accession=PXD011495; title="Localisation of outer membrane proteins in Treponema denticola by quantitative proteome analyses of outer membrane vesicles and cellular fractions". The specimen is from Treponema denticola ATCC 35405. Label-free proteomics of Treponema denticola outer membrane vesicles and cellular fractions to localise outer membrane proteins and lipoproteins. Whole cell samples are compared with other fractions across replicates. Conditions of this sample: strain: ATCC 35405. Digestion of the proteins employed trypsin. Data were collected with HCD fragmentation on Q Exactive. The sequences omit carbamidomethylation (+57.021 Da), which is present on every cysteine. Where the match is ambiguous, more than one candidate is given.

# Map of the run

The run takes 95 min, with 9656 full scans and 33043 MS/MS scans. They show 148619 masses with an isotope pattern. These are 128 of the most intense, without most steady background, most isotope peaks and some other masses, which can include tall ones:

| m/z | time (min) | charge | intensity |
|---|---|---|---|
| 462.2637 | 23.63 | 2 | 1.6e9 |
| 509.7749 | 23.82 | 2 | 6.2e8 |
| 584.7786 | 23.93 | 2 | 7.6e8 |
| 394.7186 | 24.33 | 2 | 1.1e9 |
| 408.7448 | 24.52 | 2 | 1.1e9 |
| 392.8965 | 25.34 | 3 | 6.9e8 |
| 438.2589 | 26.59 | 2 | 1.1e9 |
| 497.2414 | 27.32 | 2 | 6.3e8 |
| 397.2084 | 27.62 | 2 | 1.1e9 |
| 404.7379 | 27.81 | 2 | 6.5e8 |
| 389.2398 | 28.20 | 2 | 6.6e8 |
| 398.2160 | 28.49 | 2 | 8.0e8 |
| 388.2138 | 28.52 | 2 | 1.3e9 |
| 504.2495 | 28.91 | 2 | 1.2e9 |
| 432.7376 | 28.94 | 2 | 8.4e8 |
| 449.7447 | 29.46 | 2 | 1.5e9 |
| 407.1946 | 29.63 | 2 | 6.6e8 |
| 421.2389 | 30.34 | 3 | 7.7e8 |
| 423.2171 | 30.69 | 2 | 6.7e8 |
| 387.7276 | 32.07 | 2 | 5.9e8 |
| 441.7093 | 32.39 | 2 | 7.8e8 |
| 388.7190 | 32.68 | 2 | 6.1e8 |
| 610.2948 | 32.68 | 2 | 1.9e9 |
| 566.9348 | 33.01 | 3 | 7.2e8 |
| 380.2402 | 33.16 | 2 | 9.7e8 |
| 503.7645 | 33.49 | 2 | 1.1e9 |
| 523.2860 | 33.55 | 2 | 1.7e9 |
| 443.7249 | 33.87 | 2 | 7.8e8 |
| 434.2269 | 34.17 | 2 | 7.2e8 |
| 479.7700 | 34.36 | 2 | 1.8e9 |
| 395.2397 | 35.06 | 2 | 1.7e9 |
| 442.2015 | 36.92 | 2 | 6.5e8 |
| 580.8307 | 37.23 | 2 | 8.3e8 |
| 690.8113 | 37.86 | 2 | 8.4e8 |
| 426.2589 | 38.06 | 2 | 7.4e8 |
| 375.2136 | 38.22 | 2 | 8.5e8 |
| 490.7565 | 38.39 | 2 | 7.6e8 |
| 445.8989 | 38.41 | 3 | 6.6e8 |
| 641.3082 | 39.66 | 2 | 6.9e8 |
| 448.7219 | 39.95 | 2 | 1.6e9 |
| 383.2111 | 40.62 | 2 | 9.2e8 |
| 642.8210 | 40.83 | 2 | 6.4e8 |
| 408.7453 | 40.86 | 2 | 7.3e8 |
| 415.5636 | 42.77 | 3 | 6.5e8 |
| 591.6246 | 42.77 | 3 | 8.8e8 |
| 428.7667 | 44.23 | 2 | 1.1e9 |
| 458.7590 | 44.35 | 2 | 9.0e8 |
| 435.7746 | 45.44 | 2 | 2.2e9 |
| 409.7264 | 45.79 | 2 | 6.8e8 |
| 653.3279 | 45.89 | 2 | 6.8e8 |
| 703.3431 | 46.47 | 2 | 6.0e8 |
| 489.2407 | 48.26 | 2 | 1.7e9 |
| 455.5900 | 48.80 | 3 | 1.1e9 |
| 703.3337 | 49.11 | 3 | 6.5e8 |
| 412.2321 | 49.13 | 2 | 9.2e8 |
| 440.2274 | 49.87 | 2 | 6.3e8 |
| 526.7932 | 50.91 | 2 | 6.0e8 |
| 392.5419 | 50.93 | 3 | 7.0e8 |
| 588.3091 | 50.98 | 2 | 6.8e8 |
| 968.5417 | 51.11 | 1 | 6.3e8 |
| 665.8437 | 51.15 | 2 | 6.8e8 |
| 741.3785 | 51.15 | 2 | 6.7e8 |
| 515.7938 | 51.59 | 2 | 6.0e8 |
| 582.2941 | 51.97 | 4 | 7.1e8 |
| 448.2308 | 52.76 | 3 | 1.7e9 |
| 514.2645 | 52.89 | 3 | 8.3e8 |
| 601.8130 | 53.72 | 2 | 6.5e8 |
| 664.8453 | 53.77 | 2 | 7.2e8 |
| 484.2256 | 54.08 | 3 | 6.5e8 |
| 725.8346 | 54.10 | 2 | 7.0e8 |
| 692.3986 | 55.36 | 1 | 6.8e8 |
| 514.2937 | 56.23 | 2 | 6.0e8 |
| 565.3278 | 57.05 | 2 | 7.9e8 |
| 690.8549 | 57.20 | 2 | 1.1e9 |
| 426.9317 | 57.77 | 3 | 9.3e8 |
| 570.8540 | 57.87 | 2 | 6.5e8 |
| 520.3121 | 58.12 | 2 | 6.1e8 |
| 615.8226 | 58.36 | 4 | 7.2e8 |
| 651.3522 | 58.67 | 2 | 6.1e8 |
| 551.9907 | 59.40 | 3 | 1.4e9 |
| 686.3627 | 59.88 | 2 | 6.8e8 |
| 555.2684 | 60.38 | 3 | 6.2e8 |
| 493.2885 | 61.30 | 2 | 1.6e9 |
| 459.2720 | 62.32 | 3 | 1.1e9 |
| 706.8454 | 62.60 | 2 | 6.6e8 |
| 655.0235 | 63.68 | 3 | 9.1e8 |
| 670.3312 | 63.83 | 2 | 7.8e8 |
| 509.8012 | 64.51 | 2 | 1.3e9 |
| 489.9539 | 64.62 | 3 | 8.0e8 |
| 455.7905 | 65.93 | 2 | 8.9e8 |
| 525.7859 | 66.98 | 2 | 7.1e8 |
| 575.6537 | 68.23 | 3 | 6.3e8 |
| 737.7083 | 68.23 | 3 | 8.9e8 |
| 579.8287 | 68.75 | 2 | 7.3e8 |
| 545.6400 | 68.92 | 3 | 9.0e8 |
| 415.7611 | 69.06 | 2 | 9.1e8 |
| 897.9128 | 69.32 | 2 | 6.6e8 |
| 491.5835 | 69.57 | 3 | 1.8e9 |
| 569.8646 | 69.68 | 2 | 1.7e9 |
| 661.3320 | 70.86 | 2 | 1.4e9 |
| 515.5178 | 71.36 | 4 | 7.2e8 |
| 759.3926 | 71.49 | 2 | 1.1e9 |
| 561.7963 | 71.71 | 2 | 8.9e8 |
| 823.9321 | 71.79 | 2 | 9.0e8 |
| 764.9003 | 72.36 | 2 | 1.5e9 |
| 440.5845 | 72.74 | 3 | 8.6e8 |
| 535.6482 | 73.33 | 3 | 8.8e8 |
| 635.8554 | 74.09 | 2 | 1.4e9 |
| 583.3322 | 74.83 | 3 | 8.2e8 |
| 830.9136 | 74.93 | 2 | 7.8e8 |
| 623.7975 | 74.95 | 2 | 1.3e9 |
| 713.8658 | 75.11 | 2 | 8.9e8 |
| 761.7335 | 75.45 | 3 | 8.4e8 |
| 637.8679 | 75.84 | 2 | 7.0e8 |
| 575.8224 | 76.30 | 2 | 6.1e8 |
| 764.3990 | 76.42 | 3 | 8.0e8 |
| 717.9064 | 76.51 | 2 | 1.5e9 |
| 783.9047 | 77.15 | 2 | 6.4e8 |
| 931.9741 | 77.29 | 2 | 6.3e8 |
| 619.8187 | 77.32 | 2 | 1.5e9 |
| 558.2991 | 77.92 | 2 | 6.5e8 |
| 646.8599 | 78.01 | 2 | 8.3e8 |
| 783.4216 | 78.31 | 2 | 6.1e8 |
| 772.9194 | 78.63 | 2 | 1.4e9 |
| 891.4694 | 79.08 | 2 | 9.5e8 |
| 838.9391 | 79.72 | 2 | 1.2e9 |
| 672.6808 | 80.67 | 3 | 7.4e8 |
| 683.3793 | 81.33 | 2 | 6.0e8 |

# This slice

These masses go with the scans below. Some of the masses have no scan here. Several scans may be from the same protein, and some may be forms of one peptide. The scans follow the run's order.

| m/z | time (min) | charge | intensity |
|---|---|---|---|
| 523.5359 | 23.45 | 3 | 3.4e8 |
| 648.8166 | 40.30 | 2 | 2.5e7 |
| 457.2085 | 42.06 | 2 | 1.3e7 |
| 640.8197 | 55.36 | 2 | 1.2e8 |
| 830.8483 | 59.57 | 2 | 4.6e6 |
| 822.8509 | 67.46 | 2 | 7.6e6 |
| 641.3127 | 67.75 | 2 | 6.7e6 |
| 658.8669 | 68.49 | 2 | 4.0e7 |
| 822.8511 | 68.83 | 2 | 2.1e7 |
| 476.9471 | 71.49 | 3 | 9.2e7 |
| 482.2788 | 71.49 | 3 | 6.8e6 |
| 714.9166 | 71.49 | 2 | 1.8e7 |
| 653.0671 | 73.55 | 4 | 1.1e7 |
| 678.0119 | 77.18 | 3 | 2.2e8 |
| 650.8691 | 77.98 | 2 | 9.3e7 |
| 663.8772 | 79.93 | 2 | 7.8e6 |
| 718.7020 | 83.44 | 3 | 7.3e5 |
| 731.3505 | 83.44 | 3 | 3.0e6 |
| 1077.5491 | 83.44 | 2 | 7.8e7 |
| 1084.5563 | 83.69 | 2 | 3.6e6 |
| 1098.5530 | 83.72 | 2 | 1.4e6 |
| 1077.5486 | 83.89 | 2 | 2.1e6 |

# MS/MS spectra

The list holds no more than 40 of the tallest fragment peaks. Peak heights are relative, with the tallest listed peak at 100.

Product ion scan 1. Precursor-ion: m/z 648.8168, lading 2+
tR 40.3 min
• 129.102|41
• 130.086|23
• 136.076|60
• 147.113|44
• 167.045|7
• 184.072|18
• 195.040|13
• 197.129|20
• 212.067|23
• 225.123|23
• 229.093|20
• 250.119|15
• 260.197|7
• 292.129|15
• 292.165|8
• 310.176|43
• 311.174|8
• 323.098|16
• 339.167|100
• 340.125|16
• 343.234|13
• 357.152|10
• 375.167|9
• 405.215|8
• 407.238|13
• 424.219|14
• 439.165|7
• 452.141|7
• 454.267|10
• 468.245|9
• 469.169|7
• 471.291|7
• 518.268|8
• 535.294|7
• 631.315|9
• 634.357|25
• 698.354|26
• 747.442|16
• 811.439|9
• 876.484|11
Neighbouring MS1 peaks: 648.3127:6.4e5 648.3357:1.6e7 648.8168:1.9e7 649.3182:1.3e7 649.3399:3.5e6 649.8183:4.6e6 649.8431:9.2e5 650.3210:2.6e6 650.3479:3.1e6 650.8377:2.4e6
Putative peptide: NNQEIYQM[Oxidation]IK [99%]
From: Tryptophanase (tnaA, Q73R41)
Fragment matches:
129.102 → y1-H2O
130.086 → y1-NH3
136.076 → imm. Y
147.113 → y1
212.067 → b2-NH3
229.093 → b2
260.197 → y2
340.125 → b3-NH3
343.234 → y3-CH4SO
357.152 → b3
405.215 → IYQ internal
439.165 → YQM[Oxidation] internal
469.169 → b4-NH3
471.291 → y4-CH4SO
518.268 → y4-NH3
535.294 → y4
634.357 → y5-CH4SO
698.354 → y5
747.442 → y6-CH4SO
811.439 → y6
876.484 → y7-CH4SO

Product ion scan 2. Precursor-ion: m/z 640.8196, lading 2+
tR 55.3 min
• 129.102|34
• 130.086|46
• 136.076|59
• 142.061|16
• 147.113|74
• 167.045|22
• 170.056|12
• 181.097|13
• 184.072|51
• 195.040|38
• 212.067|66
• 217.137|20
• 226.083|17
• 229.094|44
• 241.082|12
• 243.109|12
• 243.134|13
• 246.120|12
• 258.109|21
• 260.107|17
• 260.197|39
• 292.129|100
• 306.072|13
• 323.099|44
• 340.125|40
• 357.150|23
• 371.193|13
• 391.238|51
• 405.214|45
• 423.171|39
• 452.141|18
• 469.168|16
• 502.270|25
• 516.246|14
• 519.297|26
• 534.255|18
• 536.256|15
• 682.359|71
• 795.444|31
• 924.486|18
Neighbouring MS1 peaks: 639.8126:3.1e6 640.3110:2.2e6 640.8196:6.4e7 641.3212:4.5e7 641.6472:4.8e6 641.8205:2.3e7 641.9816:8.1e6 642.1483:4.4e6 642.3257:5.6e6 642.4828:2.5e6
Against scan 1, the neutral mass is about 15.99 Da lighter. Shared peaks include scan 1's b2, b3, y1 and y2. Moved by the same mass: that scan's y4 to 519.297, y5 to 682.359, y6 to 795.444.
Putative peptide: NNQEIYQMIK [99%]
From: Tryptophanase (tnaA, Q73R41)
Fragment matches:
129.102 → y1-H2O
130.086 → y1-NH3
136.076 → imm. Y
147.113 → y1
212.067 → b2-NH3
229.094 → b2
243.109 → NQ internal
243.134 → EI internal
258.109 → QE internal
260.107 → QM internal
260.197 → y2
292.129 → YQ internal
340.125 → b3-NH3
357.150 → b3
371.193 → QEI internal
391.238 → y3
405.214 → IYQ internal
423.171 → YQM internal
469.168 → b4-NH3
502.270 → y4-NH3
519.297 → y4
534.255 → QEIY internal
536.256 → IYQM internal
682.359 → y5
795.444 → y6
924.486 → y7

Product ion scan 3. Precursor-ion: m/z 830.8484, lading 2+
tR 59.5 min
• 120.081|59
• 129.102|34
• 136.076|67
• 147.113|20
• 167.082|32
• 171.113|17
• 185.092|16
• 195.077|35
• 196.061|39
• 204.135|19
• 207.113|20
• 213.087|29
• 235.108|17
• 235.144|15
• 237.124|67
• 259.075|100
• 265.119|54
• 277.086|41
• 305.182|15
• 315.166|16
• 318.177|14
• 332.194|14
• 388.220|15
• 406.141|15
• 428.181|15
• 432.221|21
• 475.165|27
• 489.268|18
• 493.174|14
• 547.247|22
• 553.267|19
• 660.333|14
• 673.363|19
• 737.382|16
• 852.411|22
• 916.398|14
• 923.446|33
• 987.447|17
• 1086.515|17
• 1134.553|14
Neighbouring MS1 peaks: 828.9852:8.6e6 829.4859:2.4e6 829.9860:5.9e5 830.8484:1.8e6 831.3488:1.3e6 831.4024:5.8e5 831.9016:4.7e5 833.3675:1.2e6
Putative peptide: EM[Oxidation]FSYADTFTM[Oxidation]SAK [90%]
From: Tryptophanase (tnaA, Q73R41)
Fragment matches:
120.081 → imm. F
129.102 → y1-H2O
136.076 → imm. Y
147.113 → y1
213.087 → b2-CH4SO
259.075 → b2-H2O
277.086 → b2
305.182 → y3
388.220 → y4-CH4SO
406.141 → b3-H2O
489.268 → y5-CH4SO
493.174 → b4-H2O
553.267 → y5
737.382 → y7-CH4SO
852.411 → y8-CH4SO
923.446 → y9-CH4SO
987.447 → y9
1086.515 → y10-CH4SO

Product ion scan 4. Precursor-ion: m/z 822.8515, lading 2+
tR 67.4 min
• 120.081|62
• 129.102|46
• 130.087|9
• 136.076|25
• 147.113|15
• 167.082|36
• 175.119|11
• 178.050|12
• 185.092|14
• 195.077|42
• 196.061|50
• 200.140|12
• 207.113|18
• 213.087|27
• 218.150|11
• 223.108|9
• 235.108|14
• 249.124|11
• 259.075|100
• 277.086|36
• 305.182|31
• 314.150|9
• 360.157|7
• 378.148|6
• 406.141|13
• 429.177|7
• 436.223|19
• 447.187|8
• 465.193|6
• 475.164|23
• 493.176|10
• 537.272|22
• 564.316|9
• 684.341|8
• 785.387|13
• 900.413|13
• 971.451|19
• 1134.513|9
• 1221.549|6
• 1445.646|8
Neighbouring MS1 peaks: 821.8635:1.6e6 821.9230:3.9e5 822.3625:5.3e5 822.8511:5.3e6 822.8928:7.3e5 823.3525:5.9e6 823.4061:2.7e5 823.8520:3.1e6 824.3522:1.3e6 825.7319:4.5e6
Relative to scan 3, the neutral mass is about 15.99 Da lighter. The peaks in common include that scan's b2, y1 and y3. Shifted by that mass: scan 3's y5 to 537.272, y9 to 971.451.
Putative peptide: EM[Oxidation]FSYADTFTMSAK [99%]
From: Tryptophanase (tnaA, Q73R41)
Fragment matches:
120.081 → imm. F
129.102 → y1-H2O
130.087 → y1-NH3
136.076 → imm. Y
147.113 → y1
200.140 → y2-H2O
207.113 → FS-CO internal
213.087 → b2-CH4SO
218.150 → y2
235.108 → FS internal
249.124 → TF internal
259.075 → b2-H2O
277.086 → b2
305.182 → y3
360.157 → b3-CH4SO
406.141 → b3-H2O
436.223 → y4
447.187 → b4-CH4SO
493.176 → b4-H2O
537.272 → y5
684.341 → y6
785.387 → y7
900.413 → y8
971.451 → y9
1134.513 → y10
1221.549 → y11

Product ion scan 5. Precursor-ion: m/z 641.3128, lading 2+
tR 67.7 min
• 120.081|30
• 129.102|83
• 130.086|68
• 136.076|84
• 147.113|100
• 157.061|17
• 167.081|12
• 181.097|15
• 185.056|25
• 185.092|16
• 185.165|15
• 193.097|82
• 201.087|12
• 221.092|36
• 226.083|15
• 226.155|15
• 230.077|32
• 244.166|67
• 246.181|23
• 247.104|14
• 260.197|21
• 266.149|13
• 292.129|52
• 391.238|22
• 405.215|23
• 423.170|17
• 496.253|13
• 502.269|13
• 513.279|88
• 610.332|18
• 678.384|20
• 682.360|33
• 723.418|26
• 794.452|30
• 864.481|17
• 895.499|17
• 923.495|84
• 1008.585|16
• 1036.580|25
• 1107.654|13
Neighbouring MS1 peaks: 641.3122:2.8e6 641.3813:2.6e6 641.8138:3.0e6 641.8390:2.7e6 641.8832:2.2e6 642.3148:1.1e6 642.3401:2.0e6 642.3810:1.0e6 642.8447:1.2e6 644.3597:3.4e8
Relative to scan 2, the neutral mass is about 0.99 Da heavier. Recurring here: scan 2's y1, y2, y3 and y5. Shifted by that mass: scan 2's b2 to 230.077.
Putative peptide: NN[Deamidated]QEIYQMIK [85%]; alternatively N[Deamidated]NQEIYQMIK [15%]
From: Tryptophanase (tnaA, Q73R41)
Fragment matches, assuming the first:
129.102 → y1-H2O
130.086 → y1-NH3
136.076 → imm. Y
147.113 → y1
230.077 → b2
260.197 → y2
391.238 → y3
405.215 → IYQ internal
423.170 → YQM internal
502.269 → y4-NH3
682.360 → y5

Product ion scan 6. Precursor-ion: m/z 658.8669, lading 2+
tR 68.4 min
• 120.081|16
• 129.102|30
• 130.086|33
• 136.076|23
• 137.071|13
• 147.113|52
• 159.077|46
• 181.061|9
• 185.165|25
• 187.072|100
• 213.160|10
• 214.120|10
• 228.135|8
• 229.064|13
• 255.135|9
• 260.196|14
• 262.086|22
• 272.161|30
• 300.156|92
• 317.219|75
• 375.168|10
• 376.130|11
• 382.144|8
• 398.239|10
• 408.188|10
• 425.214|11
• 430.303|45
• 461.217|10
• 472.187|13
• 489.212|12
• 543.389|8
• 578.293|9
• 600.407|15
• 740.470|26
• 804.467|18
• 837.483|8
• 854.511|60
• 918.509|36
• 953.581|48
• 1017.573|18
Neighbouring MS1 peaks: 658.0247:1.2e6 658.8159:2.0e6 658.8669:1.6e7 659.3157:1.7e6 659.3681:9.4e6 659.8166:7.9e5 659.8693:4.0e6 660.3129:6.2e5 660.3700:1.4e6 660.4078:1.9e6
Putative peptide: DAIVNM[Oxidation]GGLIGIK [99%]
From: Tryptophanase (tnaA, Q73R41)
Fragment matches:
129.102 → y1-H2O
130.086 → y1-NH3
147.113 → y1
159.077 → a2
185.165 → IV-CO internal
187.072 → b2
213.160 → IV internal
214.120 → VN internal
228.135 → GGL internal
260.196 → y2
262.086 → NM[Oxidation] internal
272.161 → a3
300.156 → b3
317.219 → y3
375.168 → M[Oxidation]GGL internal
376.130 → NM[Oxidation]GG internal
398.239 → AIVN internal
430.303 → y4
543.389 → y5
600.407 → y6
740.470 → y8-CH4SO
804.467 → y8
854.511 → y9-CH4SO
918.509 → y9
953.581 → y10-CH4SO
1017.573 → y10

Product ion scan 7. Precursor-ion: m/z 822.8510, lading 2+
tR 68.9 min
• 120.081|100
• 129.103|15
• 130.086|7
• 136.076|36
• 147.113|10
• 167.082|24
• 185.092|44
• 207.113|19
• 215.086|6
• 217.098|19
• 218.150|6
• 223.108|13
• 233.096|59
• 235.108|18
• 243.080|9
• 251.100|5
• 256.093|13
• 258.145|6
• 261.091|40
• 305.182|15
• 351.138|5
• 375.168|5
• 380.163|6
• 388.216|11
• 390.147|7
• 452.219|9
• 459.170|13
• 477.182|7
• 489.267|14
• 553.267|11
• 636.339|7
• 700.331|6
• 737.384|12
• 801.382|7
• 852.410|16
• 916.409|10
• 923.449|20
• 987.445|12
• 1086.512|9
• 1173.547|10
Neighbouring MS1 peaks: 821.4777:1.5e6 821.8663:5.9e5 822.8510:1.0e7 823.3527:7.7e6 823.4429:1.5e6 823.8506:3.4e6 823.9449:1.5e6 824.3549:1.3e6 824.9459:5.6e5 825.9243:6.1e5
Same precursor as scan 4, but 2 min later. A modification may sit on another residue here, which would move the fragments between the two sites. The peaks in common include scan 4's y1, y2 and y3.
Putative peptide: EMFSYADTFTM[Oxidation]SAK [99%]
From: Tryptophanase (tnaA, Q73R41)
Fragment matches:
120.081 → imm. F
129.103 → y1-H2O
130.086 → y1-NH3
136.076 → imm. Y
147.113 → y1
207.113 → FS-CO internal
217.098 → FS-H2O internal
218.150 → y2
233.096 → a2
235.108 → FS internal
243.080 → b2-H2O
261.091 → b2
305.182 → y3
380.163 → a3
388.216 → y4-CH4SO
390.147 → b3-H2O
452.219 → y4
477.182 → b4-H2O
489.267 → y5-CH4SO
553.267 → y5
636.339 → y6-CH4SO
700.331 → y6
737.384 → y7-CH4SO
801.382 → y7
852.410 → y8-CH4SO
916.409 → y8
923.449 → y9-CH4SO
987.445 → y9
1086.512 → y10-CH4SO
1173.547 → y11-CH4SO

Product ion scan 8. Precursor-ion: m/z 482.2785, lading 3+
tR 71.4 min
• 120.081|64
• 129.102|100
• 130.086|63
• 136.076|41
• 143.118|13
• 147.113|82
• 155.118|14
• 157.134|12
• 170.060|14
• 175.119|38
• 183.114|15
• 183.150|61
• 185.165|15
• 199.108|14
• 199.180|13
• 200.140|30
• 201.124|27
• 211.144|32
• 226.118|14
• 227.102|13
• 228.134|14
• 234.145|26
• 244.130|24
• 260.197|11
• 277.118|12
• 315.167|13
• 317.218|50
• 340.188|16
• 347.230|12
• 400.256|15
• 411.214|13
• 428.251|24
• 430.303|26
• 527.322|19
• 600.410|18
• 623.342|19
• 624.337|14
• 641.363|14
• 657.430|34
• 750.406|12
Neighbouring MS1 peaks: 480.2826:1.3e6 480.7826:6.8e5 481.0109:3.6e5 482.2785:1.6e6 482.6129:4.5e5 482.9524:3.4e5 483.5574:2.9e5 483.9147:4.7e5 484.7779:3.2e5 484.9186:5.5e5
Relative to scan 6, the neutral mass is about 128.09 Da heavier. The peaks in common include that scan's y1, y2, y3, y4 and y6. Shifted by that mass: that scan's b2 to 315.167 (b3 here), b3 to 428.251 (b4 here).
Putative peptide: KDAIVNM[Oxidation]GGLIGIK [99%]
From: Tryptophanase (tnaA, Q73R41)
Fragment matches:
129.102 → y1-H2O
130.086 → y1-NH3
147.113 → y1
226.118 → b2-H2O
227.102 → b2-NH3
228.134 → GGL internal
244.130 → b2
260.197 → y2
315.167 → b3
317.218 → y3
400.256 → a4
428.251 → b4
430.303 → y4
527.322 → b5
600.410 → y6
624.337 → b6-NH3
641.363 → b6
657.430 → y7

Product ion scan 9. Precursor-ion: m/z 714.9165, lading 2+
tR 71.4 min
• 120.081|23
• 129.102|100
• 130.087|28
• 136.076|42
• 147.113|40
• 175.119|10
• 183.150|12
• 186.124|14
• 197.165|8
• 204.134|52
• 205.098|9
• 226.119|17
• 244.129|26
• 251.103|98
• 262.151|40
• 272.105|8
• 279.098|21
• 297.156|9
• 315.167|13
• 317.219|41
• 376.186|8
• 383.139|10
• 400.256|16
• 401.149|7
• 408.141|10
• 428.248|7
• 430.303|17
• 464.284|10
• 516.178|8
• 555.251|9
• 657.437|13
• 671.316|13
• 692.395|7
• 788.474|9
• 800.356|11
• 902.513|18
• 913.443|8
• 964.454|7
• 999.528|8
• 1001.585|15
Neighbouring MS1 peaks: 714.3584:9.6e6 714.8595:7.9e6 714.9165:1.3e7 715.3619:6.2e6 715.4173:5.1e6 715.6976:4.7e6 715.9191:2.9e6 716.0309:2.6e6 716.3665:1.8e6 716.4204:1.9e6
Against scan 8, the neutral mass is about 16.00 Da lighter. Shared peaks include scan 8's b2, b3, b4, y1, y3, y4 and y7.
Putative peptide: KDAIVNMGGLIGIK [98%]
From: Tryptophanase (tnaA, Q73R41)
Fragment matches:
129.102 → y1-H2O
130.087 → y1-NH3
147.113 → y1
226.119 → b2-H2O
244.129 → b2
297.156 → b3-H2O
315.167 → b3
317.219 → y3
400.256 → a4
428.248 → b4
430.303 → y4
657.437 → y7
788.474 → y8
902.513 → y9
999.528 → b10
1001.585 → y10

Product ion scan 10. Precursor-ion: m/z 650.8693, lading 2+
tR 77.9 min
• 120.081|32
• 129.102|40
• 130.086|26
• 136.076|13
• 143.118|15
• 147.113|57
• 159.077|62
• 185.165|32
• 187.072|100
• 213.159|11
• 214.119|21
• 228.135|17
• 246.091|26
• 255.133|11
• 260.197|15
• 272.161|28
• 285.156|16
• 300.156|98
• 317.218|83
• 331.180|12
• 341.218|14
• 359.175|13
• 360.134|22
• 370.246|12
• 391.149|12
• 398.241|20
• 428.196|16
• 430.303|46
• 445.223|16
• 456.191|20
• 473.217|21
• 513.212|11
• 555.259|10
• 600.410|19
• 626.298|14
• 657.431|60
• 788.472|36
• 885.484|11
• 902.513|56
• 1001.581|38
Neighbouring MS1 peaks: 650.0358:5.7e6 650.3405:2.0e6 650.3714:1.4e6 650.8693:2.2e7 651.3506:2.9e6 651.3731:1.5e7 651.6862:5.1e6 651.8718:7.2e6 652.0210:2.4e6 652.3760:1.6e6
Relative to scan 6, this peptide measures about 16.00 Da lighter. Shared peaks include that scan's b2, b3, y1, y2, y3, y4 and y6. Moved by the same mass: scan 6's y8 to 788.472, y9 to 902.513, y10 to 1001.581.
Putative peptide: DAIVNMGGLIGIK [99%]
From: Tryptophanase (tnaA, Q73R41)
Fragment matches:
129.102 → y1-H2O
130.086 → y1-NH3
147.113 → y1
159.077 → a2
185.165 → IV-CO internal
187.072 → b2
213.159 → IV internal
214.119 → VN internal
228.135 → GGL internal
246.091 → NM internal
260.197 → y2
272.161 → a3
300.156 → b3
317.218 → y3
341.218 → GGLI internal
359.175 → MGGL internal
360.134 → NMGG internal
398.241 → AIVN internal
430.303 → y4
600.410 → y6
626.298 → b6-H2O
657.431 → y7
788.472 → y8
885.484 → y9-NH3
902.513 → y9
1001.581 → y10

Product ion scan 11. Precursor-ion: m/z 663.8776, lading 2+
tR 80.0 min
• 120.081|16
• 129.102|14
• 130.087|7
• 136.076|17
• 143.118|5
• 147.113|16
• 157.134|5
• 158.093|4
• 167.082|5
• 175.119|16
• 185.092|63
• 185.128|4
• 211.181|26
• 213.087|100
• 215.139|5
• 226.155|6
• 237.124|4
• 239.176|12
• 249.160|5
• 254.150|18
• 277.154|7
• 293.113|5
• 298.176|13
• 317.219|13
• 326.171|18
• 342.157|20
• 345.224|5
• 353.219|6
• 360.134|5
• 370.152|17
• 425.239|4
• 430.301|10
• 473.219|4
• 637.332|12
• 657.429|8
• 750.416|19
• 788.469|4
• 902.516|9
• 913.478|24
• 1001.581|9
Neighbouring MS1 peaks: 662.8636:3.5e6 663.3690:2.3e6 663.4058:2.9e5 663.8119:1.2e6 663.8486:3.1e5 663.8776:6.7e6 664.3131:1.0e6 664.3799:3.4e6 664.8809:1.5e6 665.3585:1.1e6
Relative to scan 10, this peptide measures about 26.02 Da heavier. Recurring here: scan 10's y1, y3, y4, y7, y8, y9 and y10. Shifted by that mass: scan 10's b2 to 213.087, b3 to 326.171.
Putative peptide: [Delta:H(2)C(2)]-DAIVNMGGLIGIK [85%]; alternatively something unlisted [15%]
From: Tryptophanase (tnaA, Q73R41)
Fragment matches:
129.102 → y1-H2O
130.087 → y1-NH3
147.113 → y1
157.134 → AI-CO internal
185.092 → a2
185.128 → AI internal
213.087 → b2
298.176 → a3
317.219 → y3
326.171 → b3
360.134 → NMGG internal
425.239 → b4
430.301 → y4
657.429 → y7
788.469 → y8
902.516 → y9
1001.581 → y10

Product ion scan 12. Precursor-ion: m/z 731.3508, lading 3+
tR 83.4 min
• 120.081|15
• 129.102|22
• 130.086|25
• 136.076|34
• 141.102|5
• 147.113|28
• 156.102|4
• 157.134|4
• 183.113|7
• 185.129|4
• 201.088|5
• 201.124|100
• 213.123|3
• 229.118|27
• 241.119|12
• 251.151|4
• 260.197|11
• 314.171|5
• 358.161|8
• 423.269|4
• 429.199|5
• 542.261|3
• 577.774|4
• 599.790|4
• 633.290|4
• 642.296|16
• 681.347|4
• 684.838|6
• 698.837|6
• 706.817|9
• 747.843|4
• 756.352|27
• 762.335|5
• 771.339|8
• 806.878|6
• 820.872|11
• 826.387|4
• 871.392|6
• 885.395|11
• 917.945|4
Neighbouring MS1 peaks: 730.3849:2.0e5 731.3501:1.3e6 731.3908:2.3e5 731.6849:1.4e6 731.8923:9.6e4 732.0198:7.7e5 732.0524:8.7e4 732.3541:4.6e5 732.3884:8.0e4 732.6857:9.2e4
Putative peptide: DLEALAIGLYEGIDEEYLK + a calcium ion in place of two protons (+37.947 Da) (site open) [40%]; alternatively something unlisted [60%]
From: Tryptophanase (tnaA, Q73R41), if the peptide is right
Fragment matches:
129.102 → y1-H2O
130.086 → y1-NH3
136.076 → imm. Y
147.113 → y1
157.134 → AL-CO internal
185.129 → AL internal
201.088 → EA internal
201.124 → a2
229.118 → b2
260.197 → y2
314.171 → LEA internal
358.161 → b3
429.199 → b4
681.347 → y5
917.945 → y16++

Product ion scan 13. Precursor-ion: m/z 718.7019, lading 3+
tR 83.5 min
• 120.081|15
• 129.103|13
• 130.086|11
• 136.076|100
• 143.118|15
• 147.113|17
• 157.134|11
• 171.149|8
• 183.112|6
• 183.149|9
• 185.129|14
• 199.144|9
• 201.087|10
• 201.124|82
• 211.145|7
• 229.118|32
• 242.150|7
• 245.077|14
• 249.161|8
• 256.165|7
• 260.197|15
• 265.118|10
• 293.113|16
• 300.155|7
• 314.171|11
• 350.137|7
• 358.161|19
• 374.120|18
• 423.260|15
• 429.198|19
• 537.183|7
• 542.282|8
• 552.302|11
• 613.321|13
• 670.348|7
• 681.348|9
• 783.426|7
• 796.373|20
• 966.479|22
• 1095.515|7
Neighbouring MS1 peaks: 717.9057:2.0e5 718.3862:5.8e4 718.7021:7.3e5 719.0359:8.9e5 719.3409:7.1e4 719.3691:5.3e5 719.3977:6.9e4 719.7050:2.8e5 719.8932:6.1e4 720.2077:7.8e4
Putative peptide: DLEALAIGLYEGIDEEYLK [99%]
From: Tryptophanase (tnaA, Q73R41)
Fragment matches:
129.103 → y1-H2O
130.086 → y1-NH3
136.076 → imm. Y
147.113 → y1
157.134 → AL-CO internal
185.129 → AL internal
201.087 → EA internal
201.124 → a2
229.118 → b2
242.150 → AIG internal
245.077 → DE internal
256.165 → ALA internal
260.197 → y2
265.118 → YE-CO internal
293.113 → YE internal
300.155 → EGI internal
314.171 → LEA internal
350.137 → YEG internal
358.161 → b3
374.120 → DEE internal
423.260 → y3
429.198 → b4
537.183 → DEEY internal
542.282 → b5
552.302 → y4
613.321 → b6
681.348 → y5
783.426 → b8
796.373 → y6
966.479 → y8
1095.515 → y9

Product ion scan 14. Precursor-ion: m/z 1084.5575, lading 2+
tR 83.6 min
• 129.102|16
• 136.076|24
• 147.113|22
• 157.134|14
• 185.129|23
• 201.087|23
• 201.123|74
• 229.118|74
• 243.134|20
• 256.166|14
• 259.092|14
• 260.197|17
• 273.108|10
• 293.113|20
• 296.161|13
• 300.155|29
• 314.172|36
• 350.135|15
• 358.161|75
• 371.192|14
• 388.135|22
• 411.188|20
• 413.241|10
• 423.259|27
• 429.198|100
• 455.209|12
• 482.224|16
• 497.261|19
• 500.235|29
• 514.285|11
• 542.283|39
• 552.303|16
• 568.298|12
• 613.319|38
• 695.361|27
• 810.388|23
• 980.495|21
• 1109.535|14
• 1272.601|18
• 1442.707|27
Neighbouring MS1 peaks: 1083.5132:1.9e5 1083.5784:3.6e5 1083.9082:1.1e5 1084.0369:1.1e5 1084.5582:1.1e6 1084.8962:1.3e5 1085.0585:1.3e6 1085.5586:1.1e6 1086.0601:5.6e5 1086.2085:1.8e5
Compared with scan 13, the neutral mass is about 14.02 Da heavier. Shared peaks include scan 13's b3, b4, b5, b6, y1, y2, y3 and y4. Moved by the same mass: that scan's y5 to 695.361, y6 to 810.388, y8 to 980.495, y9 to 1109.535.
Putative peptide: DLEALAIGLYEGIDE[Methyl]EYLK [85%]; alternatively something unlisted [15%]
From: Tryptophanase (tnaA, Q73R41)
Fragment matches:
129.102 → y1-H2O
136.076 → imm. Y
147.113 → y1
157.134 → AL-CO internal
185.129 → AL internal
201.087 → EA internal
201.123 → a2
229.118 → b2
243.134 → LE internal
256.166 → ALA internal
259.092 → DE[Methyl] internal
260.197 → y2
273.108 → E[Methyl]E internal
293.113 → YE internal
296.161 → LEA-H2O internal
300.155 → EGI internal
314.172 → LEA internal
350.135 → YEG internal
358.161 → b3
388.135 → DE[Methyl]E internal
411.188 → b4-H2O
423.259 → y3
429.198 → b4
514.285 → a5
542.283 → b5
552.303 → y4
613.319 → b6
695.361 → y5
810.388 → y6
980.495 → y8
1109.535 → y9
1272.601 → y10
1442.707 → y12

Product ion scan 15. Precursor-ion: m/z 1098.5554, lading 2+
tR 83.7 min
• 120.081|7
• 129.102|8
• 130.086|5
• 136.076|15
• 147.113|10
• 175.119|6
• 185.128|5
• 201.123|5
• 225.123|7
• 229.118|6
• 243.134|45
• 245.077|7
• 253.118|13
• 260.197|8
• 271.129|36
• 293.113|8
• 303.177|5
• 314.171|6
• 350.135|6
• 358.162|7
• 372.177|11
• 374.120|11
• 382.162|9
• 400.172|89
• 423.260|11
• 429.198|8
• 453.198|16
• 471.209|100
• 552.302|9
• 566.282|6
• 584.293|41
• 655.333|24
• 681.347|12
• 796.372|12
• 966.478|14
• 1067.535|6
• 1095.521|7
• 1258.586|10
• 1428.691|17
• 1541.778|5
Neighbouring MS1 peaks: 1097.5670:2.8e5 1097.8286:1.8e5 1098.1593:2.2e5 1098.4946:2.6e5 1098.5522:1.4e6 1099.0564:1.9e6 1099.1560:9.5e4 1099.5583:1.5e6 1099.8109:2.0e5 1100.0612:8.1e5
Compared with scan 13, the neutral mass is about 42.01 Da heavier. The peaks in common include that scan's y1, y2, y3, y4, y5, y6, y8 and y9. Moved by the same mass: that scan's b2 to 271.129, b3 to 400.172, b4 to 471.209, b5 to 584.293, b6 to 655.333.
Putative peptide: [Acetyl]-DLEALAIGLYEGIDEEYLK [85%]; alternatively something unlisted [15%]
From: Tryptophanase (tnaA, Q73R41)
Fragment matches:
129.102 → y1-H2O
130.086 → y1-NH3
136.076 → imm. Y
147.113 → y1
185.128 → AL internal
201.123 → ID-CO internal
229.118 → ID internal
243.134 → a2
245.077 → DE internal
253.118 → b2-H2O
260.197 → y2
271.129 → b2
293.113 → YE internal
314.171 → LEA internal
350.135 → YEG internal
358.162 → IDE internal
372.177 → a3
374.120 → DEE internal
382.162 → b3-H2O
400.172 → b3
423.260 → y3
453.198 → b4-H2O
471.209 → b4
552.302 → y4
566.282 → b5-H2O
584.293 → b5
655.333 → b6
681.347 → y5
796.372 → y6
966.478 → y8
1095.521 → y9
1258.586 → y10
1428.691 → y12
1541.778 → y13

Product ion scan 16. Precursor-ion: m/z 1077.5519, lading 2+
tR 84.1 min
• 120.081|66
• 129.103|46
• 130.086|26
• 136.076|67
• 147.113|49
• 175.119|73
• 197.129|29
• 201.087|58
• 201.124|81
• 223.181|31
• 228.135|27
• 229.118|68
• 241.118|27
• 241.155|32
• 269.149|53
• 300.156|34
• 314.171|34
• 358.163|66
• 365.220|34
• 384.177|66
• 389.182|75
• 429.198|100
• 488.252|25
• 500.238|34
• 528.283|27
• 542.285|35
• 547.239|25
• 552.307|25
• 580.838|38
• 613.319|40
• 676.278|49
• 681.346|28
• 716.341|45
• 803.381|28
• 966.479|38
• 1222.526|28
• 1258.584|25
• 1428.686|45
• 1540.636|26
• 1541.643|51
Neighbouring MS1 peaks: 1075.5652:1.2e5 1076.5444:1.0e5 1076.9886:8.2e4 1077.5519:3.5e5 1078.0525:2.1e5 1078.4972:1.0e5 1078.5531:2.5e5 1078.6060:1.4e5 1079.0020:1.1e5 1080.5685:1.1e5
The same neutral mass as scan 13, in a different charge state. Shared peaks include scan 13's b3, b4, b5, b6, y1, y4, y5 and y8.
Putative peptide: DLEALAIGLYEGIDEEYLK [99%]
From: Tryptophanase (tnaA, Q73R41)
Fragment matches:
129.103 → y1-H2O
130.086 → y1-NH3
136.076 → imm. Y
147.113 → y1
201.124 → a2
229.118 → b2
300.156 → EGI internal
314.171 → LEA internal
358.163 → b3
429.198 → b4
542.285 → b5
552.307 → y4
613.319 → b6
681.346 → y5
966.479 → y8
1258.584 → y10
1428.686 → y12

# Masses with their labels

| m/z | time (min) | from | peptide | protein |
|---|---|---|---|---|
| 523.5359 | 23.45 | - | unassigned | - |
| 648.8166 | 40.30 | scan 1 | NNQEIYQM[Oxidation]IK | tnaA |
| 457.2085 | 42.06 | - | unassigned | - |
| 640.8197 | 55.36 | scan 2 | NNQEIYQMIK | tnaA |
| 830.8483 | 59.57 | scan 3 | EM[Oxidation]FSYADTFTM[Oxidation]SAK | tnaA |
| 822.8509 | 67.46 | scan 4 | EM[Oxidation]FSYADTFTMSAK | tnaA |
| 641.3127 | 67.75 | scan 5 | NN[Deamidated]QEIYQMIK (site uncertain) | tnaA |
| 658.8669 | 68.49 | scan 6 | DAIVNM[Oxidation]GGLIGIK | tnaA |
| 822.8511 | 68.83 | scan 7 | EMFSYADTFTM[Oxidation]SAK | tnaA |
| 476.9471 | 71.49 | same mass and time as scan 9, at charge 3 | KDAIVNMGGLIGIK | tnaA |
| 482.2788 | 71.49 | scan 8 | KDAIVNM[Oxidation]GGLIGIK | tnaA |
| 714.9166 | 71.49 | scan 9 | KDAIVNMGGLIGIK | tnaA |
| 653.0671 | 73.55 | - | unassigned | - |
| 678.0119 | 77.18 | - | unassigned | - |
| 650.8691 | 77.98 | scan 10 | DAIVNMGGLIGIK | tnaA |
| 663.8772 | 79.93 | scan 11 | [Delta:H(2)C(2)]-DAIVNMGGLIGIK | tnaA |
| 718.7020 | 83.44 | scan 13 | DLEALAIGLYEGIDEEYLK | tnaA |
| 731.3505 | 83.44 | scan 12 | DLEALAIGLYEGIDEEYLK with a calcium ion in place of two protons (+37.947 Da) (unlocalised) (only a guess) | tnaA, if the peptide is right |
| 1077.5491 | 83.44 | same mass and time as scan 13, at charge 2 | DLEALAIGLYEGIDEEYLK | tnaA |
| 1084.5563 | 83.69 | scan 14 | DLEALAIGLYEGIDE[Methyl]EYLK | tnaA |
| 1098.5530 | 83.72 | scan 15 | [Acetyl]-DLEALAIGLYEGIDEEYLK | tnaA |
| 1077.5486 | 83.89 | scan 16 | DLEALAIGLYEGIDEEYLK | tnaA |

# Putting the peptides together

- Scans 1, 2, 3, 4, 5, 6, 7, 8, 9, 10, 11, 13, 14, 15 and 16: 5 peptides of Tryptophanase (tnaA, Q73R41). These scans cover residues 244-281 and 300-318 of its 459 residues. Scan 12 may belong here too.